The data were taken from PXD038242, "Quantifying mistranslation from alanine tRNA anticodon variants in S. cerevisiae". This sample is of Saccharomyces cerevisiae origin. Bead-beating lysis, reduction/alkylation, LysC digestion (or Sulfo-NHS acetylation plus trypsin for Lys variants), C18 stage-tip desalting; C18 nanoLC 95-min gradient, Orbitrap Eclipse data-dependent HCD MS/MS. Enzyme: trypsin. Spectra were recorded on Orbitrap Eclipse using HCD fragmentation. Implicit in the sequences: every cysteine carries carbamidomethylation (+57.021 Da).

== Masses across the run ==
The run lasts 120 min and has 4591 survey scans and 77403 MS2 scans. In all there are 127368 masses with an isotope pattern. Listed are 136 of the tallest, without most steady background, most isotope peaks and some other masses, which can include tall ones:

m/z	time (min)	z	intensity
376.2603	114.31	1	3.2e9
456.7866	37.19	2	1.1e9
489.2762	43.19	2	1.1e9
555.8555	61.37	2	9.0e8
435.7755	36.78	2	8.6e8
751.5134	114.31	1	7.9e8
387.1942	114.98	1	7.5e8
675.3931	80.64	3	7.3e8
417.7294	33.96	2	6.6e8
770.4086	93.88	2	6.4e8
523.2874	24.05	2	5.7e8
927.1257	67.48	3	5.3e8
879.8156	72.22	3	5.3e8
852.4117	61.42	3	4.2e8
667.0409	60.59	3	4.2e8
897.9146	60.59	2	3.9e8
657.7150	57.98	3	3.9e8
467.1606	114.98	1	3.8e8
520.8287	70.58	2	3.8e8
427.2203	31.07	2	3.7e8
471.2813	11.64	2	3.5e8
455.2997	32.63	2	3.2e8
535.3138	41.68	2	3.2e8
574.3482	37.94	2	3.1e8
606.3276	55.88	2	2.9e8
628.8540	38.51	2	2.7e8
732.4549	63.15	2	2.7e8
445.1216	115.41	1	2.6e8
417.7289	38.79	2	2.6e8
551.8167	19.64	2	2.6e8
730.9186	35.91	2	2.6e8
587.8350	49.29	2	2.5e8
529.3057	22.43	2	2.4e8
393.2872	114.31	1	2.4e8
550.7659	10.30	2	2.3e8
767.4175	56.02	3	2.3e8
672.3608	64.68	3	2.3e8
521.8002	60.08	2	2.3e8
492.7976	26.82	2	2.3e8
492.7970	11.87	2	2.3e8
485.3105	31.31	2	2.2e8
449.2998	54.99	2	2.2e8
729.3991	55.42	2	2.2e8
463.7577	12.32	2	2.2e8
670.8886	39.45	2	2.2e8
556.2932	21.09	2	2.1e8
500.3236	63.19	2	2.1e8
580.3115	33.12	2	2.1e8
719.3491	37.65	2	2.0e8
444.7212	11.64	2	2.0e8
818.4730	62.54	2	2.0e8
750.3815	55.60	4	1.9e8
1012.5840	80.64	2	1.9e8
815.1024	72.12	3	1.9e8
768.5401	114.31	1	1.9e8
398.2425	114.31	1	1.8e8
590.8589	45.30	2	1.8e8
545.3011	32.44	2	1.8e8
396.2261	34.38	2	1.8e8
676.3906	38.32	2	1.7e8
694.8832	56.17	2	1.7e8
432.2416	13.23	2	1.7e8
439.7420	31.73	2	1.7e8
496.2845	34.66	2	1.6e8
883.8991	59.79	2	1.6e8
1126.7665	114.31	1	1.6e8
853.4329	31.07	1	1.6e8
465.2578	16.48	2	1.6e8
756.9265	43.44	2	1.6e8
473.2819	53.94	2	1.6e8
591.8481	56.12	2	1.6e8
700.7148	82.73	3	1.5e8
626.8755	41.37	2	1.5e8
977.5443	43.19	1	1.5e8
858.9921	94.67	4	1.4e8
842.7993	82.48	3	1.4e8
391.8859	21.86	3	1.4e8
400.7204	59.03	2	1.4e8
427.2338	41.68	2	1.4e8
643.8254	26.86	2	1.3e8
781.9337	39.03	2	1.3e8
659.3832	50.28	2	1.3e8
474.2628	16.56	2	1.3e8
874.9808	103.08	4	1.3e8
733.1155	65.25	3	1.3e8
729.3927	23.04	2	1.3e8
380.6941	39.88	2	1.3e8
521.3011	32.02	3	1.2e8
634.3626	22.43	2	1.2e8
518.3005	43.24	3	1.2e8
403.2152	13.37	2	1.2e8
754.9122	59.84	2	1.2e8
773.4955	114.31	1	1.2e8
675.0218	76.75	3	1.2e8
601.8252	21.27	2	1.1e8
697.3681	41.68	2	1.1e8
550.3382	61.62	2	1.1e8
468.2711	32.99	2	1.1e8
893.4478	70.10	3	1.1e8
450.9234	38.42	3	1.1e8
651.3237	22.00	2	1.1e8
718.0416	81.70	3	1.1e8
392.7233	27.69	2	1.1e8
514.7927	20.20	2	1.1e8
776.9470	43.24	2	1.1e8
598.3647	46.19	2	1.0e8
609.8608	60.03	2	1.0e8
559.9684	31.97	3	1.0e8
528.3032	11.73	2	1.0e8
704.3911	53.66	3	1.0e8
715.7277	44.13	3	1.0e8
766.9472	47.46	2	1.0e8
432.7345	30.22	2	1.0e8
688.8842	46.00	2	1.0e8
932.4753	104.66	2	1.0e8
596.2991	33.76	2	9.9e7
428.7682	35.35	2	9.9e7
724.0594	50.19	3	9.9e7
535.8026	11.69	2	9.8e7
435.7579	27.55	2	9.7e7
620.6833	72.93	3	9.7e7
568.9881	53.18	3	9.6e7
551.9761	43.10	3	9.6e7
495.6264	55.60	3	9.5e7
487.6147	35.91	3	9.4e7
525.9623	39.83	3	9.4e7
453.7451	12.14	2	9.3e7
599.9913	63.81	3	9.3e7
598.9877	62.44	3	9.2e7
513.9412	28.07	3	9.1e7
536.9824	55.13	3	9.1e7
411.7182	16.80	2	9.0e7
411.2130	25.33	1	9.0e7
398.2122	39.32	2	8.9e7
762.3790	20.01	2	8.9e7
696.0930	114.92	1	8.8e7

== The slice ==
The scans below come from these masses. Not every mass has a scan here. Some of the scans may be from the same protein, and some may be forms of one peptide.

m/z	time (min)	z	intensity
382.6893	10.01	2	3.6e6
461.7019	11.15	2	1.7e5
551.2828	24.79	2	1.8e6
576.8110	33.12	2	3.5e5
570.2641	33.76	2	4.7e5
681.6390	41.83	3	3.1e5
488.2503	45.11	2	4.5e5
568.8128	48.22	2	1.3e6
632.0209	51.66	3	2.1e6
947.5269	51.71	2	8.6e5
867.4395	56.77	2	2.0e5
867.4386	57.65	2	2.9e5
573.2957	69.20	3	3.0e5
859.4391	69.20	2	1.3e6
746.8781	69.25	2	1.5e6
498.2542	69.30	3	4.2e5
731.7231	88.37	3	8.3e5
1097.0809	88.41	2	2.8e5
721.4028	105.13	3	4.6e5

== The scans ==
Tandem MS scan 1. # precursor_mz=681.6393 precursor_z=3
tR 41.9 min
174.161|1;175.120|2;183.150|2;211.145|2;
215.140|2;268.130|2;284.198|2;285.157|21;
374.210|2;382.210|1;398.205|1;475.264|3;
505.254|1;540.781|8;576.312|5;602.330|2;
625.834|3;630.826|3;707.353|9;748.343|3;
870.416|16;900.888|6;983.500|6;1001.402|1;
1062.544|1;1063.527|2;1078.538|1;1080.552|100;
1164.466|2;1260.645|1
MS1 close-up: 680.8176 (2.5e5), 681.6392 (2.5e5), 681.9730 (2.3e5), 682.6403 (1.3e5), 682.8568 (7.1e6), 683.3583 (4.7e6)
Peptide call: ELSEECRDYINEMQAR - fairly confident
Explained peaks:
175.120  y1
215.140  a2
505.254  y4
748.343  y6
900.888  y14^2
1001.402  b8-H2O
1164.466  b9-H2O

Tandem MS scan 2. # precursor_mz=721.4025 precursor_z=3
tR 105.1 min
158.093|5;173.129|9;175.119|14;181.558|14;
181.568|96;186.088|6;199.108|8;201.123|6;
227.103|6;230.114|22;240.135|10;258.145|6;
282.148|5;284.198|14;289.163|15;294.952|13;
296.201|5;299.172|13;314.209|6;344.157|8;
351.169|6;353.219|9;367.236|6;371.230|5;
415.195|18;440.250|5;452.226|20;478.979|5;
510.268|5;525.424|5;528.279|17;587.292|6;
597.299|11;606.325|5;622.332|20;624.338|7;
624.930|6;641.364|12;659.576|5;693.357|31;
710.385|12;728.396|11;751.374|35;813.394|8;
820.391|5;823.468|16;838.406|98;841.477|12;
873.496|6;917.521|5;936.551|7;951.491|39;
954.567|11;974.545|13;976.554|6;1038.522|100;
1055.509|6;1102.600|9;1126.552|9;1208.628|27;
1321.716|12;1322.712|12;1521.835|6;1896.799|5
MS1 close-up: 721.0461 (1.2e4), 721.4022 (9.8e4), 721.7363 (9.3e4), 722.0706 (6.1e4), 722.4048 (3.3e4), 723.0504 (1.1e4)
Peptide call: TQNALISILK(+42.01)SLSEK(+42.01)YNR - fairly confident
Explained peaks:
158.093  y1-NH3
173.129  int. IS-CO
175.119  y1
186.088  int. NA
201.123  int. IS
230.114  b2
240.135  int. K(+42.01)S-H2O
258.145  int. K(+42.01)S
284.198  int. LK(+42.01)
289.163  y2
299.172  int. NAL
314.209  int. LIS
344.157  b3
353.219  int. LK(+42.01)S-H2O
371.230  int. LK(+42.01)S
415.195  b4
452.226  y3
510.268  b5-H2O
528.279  b5
622.332  y4
624.338  b6-NH3
641.364  b6
710.385  b7-H2O
728.396  b7
751.374  y5
820.391  y6-H2O
823.468  b8-H2O
838.406  y6
841.477  b8
936.551  b9-H2O
951.491  y7
954.567  b9
1038.522  y8
1208.628  y9
1321.716  y10
1322.712  y10+i
1521.835  y12

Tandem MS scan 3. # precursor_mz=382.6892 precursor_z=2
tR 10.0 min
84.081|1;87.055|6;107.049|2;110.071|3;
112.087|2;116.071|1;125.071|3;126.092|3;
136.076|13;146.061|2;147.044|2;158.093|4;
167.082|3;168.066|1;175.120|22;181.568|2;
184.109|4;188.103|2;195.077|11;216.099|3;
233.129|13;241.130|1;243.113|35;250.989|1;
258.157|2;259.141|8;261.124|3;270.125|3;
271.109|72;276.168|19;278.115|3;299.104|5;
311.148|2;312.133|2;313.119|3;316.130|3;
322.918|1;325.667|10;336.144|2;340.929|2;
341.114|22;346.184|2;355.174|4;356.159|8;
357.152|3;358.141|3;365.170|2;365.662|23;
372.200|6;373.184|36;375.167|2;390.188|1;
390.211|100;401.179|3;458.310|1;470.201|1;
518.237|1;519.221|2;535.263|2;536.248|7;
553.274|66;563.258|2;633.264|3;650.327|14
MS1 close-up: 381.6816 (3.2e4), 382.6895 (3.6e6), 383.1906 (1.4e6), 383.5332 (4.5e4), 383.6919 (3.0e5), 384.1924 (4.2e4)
Peptide call: no peptide assigned

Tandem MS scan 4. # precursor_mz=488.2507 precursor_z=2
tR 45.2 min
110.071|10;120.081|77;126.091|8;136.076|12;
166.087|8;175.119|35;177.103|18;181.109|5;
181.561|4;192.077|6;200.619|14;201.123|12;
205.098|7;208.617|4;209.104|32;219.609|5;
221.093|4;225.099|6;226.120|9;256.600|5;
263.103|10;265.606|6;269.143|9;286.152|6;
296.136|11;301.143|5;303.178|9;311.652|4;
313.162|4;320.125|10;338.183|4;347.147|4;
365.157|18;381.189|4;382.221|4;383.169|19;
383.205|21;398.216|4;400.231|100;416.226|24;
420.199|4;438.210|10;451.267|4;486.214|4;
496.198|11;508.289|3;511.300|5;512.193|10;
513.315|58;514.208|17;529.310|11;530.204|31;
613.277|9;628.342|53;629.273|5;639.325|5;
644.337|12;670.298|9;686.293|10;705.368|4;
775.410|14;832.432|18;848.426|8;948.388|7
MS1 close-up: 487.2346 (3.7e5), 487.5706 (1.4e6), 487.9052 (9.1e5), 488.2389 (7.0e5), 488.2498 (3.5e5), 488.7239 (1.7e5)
Peptide call: HSLLGQSSF - tentative
Explained peaks:
110.071  imm(H)
120.081  imm(F)
166.087  y1
225.099  b2
338.183  b3
451.267  b4
508.289  b5
705.368  b7-H2O

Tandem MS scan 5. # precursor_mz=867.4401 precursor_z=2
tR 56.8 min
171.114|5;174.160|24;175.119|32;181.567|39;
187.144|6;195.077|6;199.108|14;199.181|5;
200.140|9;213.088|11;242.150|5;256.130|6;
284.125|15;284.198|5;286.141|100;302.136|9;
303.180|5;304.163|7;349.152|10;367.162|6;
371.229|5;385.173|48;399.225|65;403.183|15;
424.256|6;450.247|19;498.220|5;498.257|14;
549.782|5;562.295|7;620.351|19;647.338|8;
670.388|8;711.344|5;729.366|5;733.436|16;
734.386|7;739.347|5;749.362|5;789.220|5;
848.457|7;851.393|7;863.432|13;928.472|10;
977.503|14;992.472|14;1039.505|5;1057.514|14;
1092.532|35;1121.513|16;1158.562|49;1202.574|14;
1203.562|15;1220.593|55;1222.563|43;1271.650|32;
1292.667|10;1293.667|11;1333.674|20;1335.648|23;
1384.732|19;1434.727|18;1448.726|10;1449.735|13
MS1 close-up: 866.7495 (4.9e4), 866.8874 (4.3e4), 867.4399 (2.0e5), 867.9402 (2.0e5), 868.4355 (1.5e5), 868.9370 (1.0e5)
Peptide call: DK(+42.01)LLTEEEK(+42.01)M(+15.99)LER - fairly confident
Explained peaks:
175.119  y1
286.141  b2
304.163  y2
371.229  a3
399.225  b3
670.388  y5-CH4SO
734.386  y5
863.432  y6
928.472  y7-CH4SO
992.472  y7
1057.514  y8-CH4SO
1121.513  y8
1158.562  y9-CH4SO
1222.563  y9
1271.650  y10-CH4SO
1335.648  y10
1384.732  y11-CH4SO
1448.726  y11
1449.735  y11+i

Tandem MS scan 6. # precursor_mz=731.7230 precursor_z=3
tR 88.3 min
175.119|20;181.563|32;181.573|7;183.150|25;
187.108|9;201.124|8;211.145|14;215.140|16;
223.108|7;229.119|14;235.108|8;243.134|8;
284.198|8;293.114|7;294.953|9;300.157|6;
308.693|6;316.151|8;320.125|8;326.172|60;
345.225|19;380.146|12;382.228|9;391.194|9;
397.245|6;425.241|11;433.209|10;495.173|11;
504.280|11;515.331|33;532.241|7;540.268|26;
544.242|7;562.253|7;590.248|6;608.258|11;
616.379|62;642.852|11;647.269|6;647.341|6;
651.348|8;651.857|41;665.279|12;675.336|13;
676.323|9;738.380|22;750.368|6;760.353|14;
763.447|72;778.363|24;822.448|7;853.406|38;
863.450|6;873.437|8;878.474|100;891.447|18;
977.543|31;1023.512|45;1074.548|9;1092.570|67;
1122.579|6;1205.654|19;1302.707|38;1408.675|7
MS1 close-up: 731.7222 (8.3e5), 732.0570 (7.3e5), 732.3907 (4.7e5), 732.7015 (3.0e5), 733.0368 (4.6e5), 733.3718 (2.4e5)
Peptide call: LDSYELGLPLDVDFTK(+42.01)K(+42.01)R - fairly confident
Explained peaks:
175.119  y1
183.150  int. LP-CO
201.124  a2
211.145  int. LP
215.140  int. EL-CO
229.119  b2
243.134  int. EL
284.198  int. LGL
293.114  int. YE
300.157  int. ELG
308.693  y4^2
316.151  b3
326.172  int. PLD
345.225  y2
380.146  int. SYE
382.228  y5^2
425.241  int. PLDV
495.173  int. DSYE
515.331  y3
540.268  int. PLDVD
590.248  b5-H2O
608.258  b5
616.379  y4
642.852  y10-H2O^2
651.857  y10^2
750.368  a7
760.353  b7-H2O
763.447  y5
778.363  b7
863.450  a8
873.437  b8-H2O
878.474  y6
891.447  b8
977.543  y7
1092.570  y8
1205.654  y9
1302.707  y10

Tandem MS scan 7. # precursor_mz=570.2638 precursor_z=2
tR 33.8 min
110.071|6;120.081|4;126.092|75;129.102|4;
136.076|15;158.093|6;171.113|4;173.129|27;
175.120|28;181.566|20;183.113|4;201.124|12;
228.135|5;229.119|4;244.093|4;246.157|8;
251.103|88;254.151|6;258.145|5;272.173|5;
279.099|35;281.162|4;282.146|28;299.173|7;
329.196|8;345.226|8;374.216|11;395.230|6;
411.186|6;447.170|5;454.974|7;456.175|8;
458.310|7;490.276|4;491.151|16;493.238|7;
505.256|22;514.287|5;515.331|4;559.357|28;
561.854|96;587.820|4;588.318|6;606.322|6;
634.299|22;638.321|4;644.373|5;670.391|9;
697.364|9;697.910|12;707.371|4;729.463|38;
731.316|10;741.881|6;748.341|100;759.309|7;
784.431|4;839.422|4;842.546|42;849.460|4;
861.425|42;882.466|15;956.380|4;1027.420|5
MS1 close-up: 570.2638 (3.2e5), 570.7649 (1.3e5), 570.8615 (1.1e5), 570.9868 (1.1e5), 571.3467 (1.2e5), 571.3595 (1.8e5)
Against scan 1, this peptide measures about 903.38 Da lighter. The peaks in common include that scan's y1, y4 and y6.
Peptide call: DYINEMQAR - confident
Explained peaks:
136.076  imm(Y)
158.093  y1-NH3
175.120  y1
246.157  y2
251.103  a2
279.099  b2
374.216  y3
505.256  y4
634.299  y5
731.316  y6-NH3
748.341  y6
861.425  y7

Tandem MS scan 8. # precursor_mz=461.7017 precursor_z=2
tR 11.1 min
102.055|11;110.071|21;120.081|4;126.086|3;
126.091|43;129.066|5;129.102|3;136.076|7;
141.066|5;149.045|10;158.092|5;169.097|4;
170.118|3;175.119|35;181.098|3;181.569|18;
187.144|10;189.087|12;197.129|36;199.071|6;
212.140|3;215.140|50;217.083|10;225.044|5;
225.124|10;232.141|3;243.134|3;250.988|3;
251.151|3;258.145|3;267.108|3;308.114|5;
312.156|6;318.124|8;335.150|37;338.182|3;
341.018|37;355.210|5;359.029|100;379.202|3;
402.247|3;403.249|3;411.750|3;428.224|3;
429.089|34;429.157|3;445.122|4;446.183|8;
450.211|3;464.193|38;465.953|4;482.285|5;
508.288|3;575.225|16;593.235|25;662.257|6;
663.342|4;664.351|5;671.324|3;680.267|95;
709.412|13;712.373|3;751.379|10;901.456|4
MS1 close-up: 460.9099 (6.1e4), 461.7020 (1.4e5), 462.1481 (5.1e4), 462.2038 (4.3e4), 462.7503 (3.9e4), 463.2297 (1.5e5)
Peptide call: ELSEECR - fairly confident
Explained peaks:
102.055  a1
158.092  y1-NH3
175.119  y1
189.087  int. SE-CO
199.071  int. SE-H2O
215.140  a2
217.083  int. SE
225.124  b2-H2O
243.134  b2
312.156  b3-H2O
318.124  y2-NH3
335.150  y2
446.183  y3-H2O
464.193  y3
575.225  y4-H2O
593.235  y4
662.257  y5-H2O
680.267  y5

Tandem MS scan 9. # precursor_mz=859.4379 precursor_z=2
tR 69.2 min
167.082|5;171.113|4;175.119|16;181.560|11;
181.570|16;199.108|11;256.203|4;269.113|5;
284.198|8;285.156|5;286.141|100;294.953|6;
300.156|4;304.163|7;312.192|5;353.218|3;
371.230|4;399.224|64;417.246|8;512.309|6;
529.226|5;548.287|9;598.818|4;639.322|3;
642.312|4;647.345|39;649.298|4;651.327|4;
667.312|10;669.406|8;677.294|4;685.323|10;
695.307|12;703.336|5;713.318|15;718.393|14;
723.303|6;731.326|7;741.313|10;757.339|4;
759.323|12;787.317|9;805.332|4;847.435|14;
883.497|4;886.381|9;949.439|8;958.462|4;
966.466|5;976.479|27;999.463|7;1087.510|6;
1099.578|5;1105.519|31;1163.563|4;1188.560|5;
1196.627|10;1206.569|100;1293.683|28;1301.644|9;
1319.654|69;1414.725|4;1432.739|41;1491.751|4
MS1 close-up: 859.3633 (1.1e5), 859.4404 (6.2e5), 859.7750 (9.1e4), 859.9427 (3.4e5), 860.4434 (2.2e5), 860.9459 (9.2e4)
Relative to scan 5, the neutral mass is about 16.00 Da lighter. Shared peaks include scan 5's b2, b3, y1 and y2. Moved by the same mass: that scan's y5 to 718.393, y6 to 847.435, y7 to 976.479, y8 to 1105.519, y9 to 1206.569.
Peptide call: DK(+42.01)LLTEEEK(+42.01)MLER - fairly confident
Explained peaks:
175.119  y1
256.203  int. K(+42.01)L-CO
269.113  b2-NH3
284.198  int. K(+42.01)L
286.141  b2
300.156  int. EK(+42.01)
304.163  y2
371.230  a3
399.224  b3
417.246  y3
512.309  b4
548.287  y4
642.312  b10-H2O^2
718.393  y5
847.435  y6
958.462  y7-H2O
976.479  y7
1087.510  y8-H2O
1105.519  y8
1188.560  y9-H2O
1206.569  y9
1301.644  b10
1319.654  y10
1414.725  b11
1432.739  y11

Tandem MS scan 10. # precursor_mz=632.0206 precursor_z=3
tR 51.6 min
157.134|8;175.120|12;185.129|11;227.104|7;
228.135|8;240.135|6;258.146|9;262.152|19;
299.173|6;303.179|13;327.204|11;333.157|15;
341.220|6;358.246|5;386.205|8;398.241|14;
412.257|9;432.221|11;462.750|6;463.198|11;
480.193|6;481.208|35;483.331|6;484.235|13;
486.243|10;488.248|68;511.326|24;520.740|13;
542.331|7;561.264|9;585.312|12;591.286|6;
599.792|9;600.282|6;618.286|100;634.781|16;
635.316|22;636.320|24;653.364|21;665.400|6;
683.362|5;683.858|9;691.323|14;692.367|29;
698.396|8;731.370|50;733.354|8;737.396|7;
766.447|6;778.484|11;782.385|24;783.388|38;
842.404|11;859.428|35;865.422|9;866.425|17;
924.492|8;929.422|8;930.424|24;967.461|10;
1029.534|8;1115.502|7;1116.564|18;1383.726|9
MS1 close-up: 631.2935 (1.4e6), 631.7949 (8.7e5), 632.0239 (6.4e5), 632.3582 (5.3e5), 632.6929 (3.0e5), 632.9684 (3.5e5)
Peptide call: IAVGK(+42.01)PGISK(+42.01)QIGEEQR - fairly confident
Explained peaks:
157.134  a2
175.120  y1
185.129  b2
228.135  int. GK(+42.01)
240.135  int. SK(+42.01)-H2O
258.146  int. SK(+42.01)
299.173  int. K(+42.01)Q
303.179  y2
327.204  int. VGK(+42.01)
341.220  b4
386.205  int. SK(+42.01)Q
398.241  int. AVGK(+42.01)
412.257  int. K(+42.01)QI
432.221  y3
483.331  a5
511.326  b5
561.264  y4
618.286  y5
653.364  int. PGISK(+42.01)Q
665.400  b7
683.362  y12-H2O^2
683.858  y12-NH3^2
692.367  y12^2
731.370  y6
778.484  b8
842.404  y7-NH3
859.428  y7
1029.534  y8
1116.564  y9
1383.726  y12

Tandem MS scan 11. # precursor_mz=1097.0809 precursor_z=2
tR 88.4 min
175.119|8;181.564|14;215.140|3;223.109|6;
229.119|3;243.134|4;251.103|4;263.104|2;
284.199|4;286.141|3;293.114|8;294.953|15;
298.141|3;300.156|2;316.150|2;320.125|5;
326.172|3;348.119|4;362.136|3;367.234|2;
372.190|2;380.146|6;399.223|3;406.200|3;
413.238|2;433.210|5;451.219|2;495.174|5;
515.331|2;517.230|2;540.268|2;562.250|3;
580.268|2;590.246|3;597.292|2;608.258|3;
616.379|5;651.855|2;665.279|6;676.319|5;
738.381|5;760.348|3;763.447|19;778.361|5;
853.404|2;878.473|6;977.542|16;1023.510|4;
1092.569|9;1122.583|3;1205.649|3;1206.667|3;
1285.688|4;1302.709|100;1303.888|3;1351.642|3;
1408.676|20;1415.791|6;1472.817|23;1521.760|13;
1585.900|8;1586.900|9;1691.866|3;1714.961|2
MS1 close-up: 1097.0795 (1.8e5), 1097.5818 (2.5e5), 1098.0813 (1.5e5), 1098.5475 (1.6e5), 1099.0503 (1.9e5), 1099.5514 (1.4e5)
Same neutral mass as scan 6, at another charge and at about the same time. Shared peaks include that scan's y4, y5, y6, y7, y8, y9, y10 and y10^2.
Peptide call: LDSYELGLPLDVDFTK(+42.01)K(+42.01)R - fairly confident
Explained peaks:
175.119  y1
215.140  int. EL-CO
223.109  int. SY-CO
229.119  b2
243.134  int. EL
251.103  int. SY
263.104  int. DF
284.199  int. LGL
293.114  int. YE
298.141  b3-H2O
300.156  int. ELG
316.150  b3
326.172  int. PLD
362.136  int. SYE-H2O
380.146  int. SYE
406.200  int. YEL
413.238  int. ELGL
495.174  int. DSYE
515.331  y3
540.268  int. PLDVD
590.246  b5-H2O
608.258  b5
616.379  y4
651.855  y10^2
760.348  b7-H2O
763.447  y5
778.361  b7
878.473  y6
977.542  y7
1092.569  y8
1205.649  y9
1285.688  y10-NH3
1302.709  y10
1415.791  y11
1472.817  y12
1585.900  y13
1586.900  y13+i

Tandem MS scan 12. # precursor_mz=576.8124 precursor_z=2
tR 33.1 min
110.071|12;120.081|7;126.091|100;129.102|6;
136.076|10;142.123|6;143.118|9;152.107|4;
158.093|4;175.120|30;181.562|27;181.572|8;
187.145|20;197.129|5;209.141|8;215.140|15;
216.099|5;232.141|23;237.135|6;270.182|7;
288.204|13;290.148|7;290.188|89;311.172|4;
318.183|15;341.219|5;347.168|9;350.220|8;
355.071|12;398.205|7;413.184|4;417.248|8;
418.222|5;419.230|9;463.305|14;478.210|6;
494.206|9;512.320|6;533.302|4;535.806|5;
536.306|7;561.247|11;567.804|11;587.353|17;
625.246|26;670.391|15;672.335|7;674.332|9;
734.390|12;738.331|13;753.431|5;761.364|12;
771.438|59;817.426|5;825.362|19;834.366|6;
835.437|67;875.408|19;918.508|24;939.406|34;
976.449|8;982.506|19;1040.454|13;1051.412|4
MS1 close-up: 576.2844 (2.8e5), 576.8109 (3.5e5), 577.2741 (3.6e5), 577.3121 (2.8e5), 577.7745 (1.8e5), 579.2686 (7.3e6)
Peptide call: K(+42.01)FTM(+15.99)K(+42.01)EIR - fairly confident
Explained peaks:
120.081  imm(F)
126.091  imm(K(ac)-NH3)
143.118  a1
158.093  y1-NH3
175.120  y1
288.204  y2
290.188  a2
318.183  b2
417.248  y3
418.222  y6^2
419.230  b3
567.804  parent-H2O^2
587.353  y4
670.391  y5-CH4SO
734.390  y5
771.438  y6-CH4SO
817.426  y6-H2O
835.437  y6
918.508  y7-CH4SO
982.506  y7

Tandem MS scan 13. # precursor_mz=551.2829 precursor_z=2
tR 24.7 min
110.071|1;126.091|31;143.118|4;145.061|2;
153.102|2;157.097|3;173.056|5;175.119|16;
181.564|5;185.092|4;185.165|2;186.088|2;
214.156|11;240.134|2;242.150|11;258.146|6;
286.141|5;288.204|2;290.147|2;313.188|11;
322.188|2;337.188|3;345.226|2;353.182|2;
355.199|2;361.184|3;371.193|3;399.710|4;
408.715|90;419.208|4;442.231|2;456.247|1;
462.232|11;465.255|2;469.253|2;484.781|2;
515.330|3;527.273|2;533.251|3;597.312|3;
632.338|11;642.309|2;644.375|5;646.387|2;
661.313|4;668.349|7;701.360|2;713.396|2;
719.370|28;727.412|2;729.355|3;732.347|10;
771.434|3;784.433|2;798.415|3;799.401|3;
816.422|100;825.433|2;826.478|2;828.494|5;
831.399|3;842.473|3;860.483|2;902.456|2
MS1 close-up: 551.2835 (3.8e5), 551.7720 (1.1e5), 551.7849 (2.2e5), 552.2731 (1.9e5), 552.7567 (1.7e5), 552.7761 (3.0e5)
Peptide call: DGLPSK(+42.01)TADR - confident
Explained peaks:
126.091  imm(K(ac)-NH3)
143.118  imm(K(ac))
145.061  a2
157.097  int. PS-CO
173.056  b2
175.119  y1
185.092  int. PS
258.146  a3
286.141  b3
290.147  y2
337.188  int. PSK(+42.01)-H2O
355.199  int. PSK(+42.01)
361.184  y3
371.193  b7^2
399.710  y7-H2O^2
408.715  y7^2
456.247  int. PSK(+42.01)T
462.232  y4
465.255  y8^2
632.338  y5
642.309  int. PSK(+42.01)TAD
701.360  y6-H2O
719.370  y6
798.415  y7-H2O
799.401  y7-NH3
816.422  y7

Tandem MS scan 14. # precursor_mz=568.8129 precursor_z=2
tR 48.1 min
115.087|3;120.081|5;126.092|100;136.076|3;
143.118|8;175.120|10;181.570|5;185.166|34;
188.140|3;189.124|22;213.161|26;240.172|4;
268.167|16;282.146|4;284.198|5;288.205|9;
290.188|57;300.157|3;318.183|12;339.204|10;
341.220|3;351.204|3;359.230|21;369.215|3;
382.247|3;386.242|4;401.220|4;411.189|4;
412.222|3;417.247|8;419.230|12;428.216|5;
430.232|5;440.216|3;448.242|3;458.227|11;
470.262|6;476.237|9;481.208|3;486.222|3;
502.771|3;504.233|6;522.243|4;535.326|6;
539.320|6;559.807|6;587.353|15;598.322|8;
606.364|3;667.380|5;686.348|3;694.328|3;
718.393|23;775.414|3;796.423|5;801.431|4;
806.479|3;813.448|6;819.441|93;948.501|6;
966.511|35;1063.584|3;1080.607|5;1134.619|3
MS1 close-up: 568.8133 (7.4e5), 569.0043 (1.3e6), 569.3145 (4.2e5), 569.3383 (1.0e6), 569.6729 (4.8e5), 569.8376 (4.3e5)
Compared with scan 12, the neutral mass is about 16.00 Da lighter. The peaks in common include scan 12's b2, b3, y1, y2, y3 and y4. Shifted by that mass: scan 12's y5 to 718.393, y6 to 819.441, y7 to 966.511.
Peptide call: K(+42.01)FTMK(+42.01)EIR - fairly confident
Explained peaks:
120.081  imm(F)
126.092  imm(K(ac)-NH3)
143.118  a1
175.120  y1
282.146  int. K(+42.01)E-H2O
288.205  y2
290.188  a2
300.157  int. K(+42.01)E
318.183  b2
401.220  b3-H2O
417.247  y3
419.230  b3
559.807  parent-H2O^2
587.353  y4
718.393  y5
801.431  y6-H2O
819.441  y6
948.501  y7-H2O
966.511  y7

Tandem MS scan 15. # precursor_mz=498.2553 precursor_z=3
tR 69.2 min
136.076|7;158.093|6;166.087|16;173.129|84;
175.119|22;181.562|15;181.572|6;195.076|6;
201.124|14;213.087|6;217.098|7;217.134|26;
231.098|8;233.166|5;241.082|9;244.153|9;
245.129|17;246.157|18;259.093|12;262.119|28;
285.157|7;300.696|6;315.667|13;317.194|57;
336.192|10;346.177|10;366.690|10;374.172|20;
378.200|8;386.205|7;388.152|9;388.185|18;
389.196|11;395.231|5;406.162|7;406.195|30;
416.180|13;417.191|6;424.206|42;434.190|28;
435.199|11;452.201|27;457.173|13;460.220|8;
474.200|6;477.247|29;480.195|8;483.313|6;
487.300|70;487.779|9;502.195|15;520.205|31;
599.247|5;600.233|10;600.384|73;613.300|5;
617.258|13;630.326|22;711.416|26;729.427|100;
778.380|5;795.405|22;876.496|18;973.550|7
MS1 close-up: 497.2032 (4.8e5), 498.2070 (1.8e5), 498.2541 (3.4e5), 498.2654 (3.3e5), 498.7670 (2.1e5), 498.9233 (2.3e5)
Peptide call: EEFNPFEIK(+42.01)AAR - confident
Explained peaks:
158.093  y1-NH3
175.119  y1
217.134  int. PF-CO
231.098  a2
241.082  b2-H2O
244.153  y4^2
245.129  int. PF
246.157  y2
259.093  b2
262.119  int. FN
300.696  y5^2
317.194  y3
374.172  int. PFE
388.152  b3-H2O
406.162  b3
487.300  y4
502.195  b4-H2O
520.205  b4
599.247  b5-H2O
600.233  b5-NH3
600.384  y5
617.258  b5
711.416  y6-H2O
729.427  y6
876.496  y7
973.550  y8

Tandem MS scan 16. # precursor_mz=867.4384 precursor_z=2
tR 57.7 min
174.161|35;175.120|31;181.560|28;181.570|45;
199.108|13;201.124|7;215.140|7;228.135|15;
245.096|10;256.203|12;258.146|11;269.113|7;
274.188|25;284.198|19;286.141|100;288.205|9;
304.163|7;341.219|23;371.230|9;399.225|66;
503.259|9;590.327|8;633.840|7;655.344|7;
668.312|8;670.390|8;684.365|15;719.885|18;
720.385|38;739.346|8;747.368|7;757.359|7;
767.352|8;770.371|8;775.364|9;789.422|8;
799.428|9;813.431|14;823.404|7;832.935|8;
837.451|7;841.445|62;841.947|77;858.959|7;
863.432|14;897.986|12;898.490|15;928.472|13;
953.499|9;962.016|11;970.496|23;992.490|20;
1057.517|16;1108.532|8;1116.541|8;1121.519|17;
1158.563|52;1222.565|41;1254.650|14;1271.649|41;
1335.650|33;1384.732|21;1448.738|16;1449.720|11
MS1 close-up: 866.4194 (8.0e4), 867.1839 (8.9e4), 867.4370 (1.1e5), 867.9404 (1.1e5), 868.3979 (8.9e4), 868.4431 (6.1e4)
Same precursor as scan 5. Shared peaks include that scan's b3, y1, y2, y6, y8, y9, y10 and y11.
Peptide call: DK(+42.01)LLTEEEK(+42.01)M(+15.99)LER - fairly confident
Explained peaks:
175.120  y1
258.146  a2
269.113  b2-NH3
286.141  b2
304.163  y2
371.230  a3
399.225  b3
670.390  y5-CH4SO
799.428  y6-CH4SO
863.432  y6
928.472  y7-CH4SO
1057.517  y8-CH4SO
1121.519  y8
1158.563  y9-CH4SO
1222.565  y9
1271.649  y10-CH4SO
1335.650  y10
1384.732  y11-CH4SO
1448.738  y11

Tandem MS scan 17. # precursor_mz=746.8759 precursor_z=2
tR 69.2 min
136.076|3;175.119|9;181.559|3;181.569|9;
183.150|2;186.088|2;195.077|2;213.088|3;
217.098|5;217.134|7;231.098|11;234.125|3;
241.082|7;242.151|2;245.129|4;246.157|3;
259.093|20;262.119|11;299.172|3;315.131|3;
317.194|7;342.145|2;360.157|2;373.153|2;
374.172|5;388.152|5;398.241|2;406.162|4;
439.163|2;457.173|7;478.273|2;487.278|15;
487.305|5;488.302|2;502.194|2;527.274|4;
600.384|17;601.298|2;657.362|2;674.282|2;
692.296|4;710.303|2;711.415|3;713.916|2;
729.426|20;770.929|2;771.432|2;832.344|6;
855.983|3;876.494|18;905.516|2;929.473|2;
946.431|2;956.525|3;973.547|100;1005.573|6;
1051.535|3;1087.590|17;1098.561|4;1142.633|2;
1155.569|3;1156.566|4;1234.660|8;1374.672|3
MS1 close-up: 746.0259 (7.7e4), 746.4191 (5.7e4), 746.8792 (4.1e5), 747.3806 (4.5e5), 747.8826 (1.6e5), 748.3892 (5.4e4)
Same neutral mass as scan 15, at another charge and at about the same time. The peaks in common include that scan's b3, y1, y2, y3, y5, y6, y7 and y8.
Peptide call: EEFNPFEIK(+42.01)AAR - confident
Explained peaks:
175.119  y1
217.134  int. PF-CO
231.098  a2
234.125  int. FN-CO
241.082  b2-H2O
242.151  int. K(+42.01)A
245.129  int. PF
246.157  y2
259.093  b2
262.119  int. FN
317.194  y3
374.172  int. PFE
388.152  b3-H2O
406.162  b3
478.273  y8-H2O^2
487.278  y8^2
502.194  b4-H2O
600.384  y5
657.362  int. PFEIK(+42.01)
711.415  y6-H2O
729.426  y6
876.494  y7
956.525  y8-NH3
973.547  y8
1087.590  y9
1234.660  y10
Looks chimeric with: NALVIQSAANVPILPDDSQDR (3+, m/z 746.06): b2 186.088, b3 299.172, b4 398.241, y7 832.344, y10 1155.569

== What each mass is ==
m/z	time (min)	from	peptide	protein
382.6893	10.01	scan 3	unassigned	-
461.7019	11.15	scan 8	ELSEECR	NOP14
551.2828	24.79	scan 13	DGLPSK(+42.01)TADR	NOP14
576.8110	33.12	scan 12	K(+42.01)FTM(+15.99)K(+42.01)EIR	NOP14
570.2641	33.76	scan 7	DYINEMQAR	NOP14
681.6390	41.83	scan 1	ELSEECRDYINEMQAR	NOP14
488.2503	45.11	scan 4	HSLLGQSSF (uncertain)	RSC30, if the peptide is right
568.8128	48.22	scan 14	K(+42.01)FTMK(+42.01)EIR	NOP14
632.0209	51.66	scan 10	IAVGK(+42.01)PGISK(+42.01)QIGEEQR	NOP14
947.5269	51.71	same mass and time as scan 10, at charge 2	IAVGK(+42.01)PGISK(+42.01)QIGEEQR	NOP14
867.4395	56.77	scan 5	DK(+42.01)LLTEEEK(+42.01)M(+15.99)LER	NOP14
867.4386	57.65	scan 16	DK(+42.01)LLTEEEK(+42.01)M(+15.99)LER	NOP14
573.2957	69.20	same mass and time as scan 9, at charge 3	DK(+42.01)LLTEEEK(+42.01)MLER	NOP14
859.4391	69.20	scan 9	DK(+42.01)LLTEEEK(+42.01)MLER	NOP14
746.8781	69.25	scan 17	EEFNPFEIK(+42.01)AAR	NOP14
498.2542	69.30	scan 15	EEFNPFEIK(+42.01)AAR	NOP14
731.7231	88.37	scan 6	LDSYELGLPLDVDFTK(+42.01)K(+42.01)R	NOP14
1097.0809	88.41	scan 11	LDSYELGLPLDVDFTK(+42.01)K(+42.01)R	NOP14
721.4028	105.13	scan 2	TQNALISILK(+42.01)SLSEK(+42.01)YNR	NOP14

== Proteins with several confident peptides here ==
- Scans 1, 2, 5, 6, 7, 8, 9, 10, 11, 12, 13, 14, 15, 16 and 17: 10 peptides of Nucleolar complex protein 14 (NOP14, Q99207). These scans cover residues 53-64, 69-95, 121-133, 451-484, 593-610 and 749-756 of its 810 residues.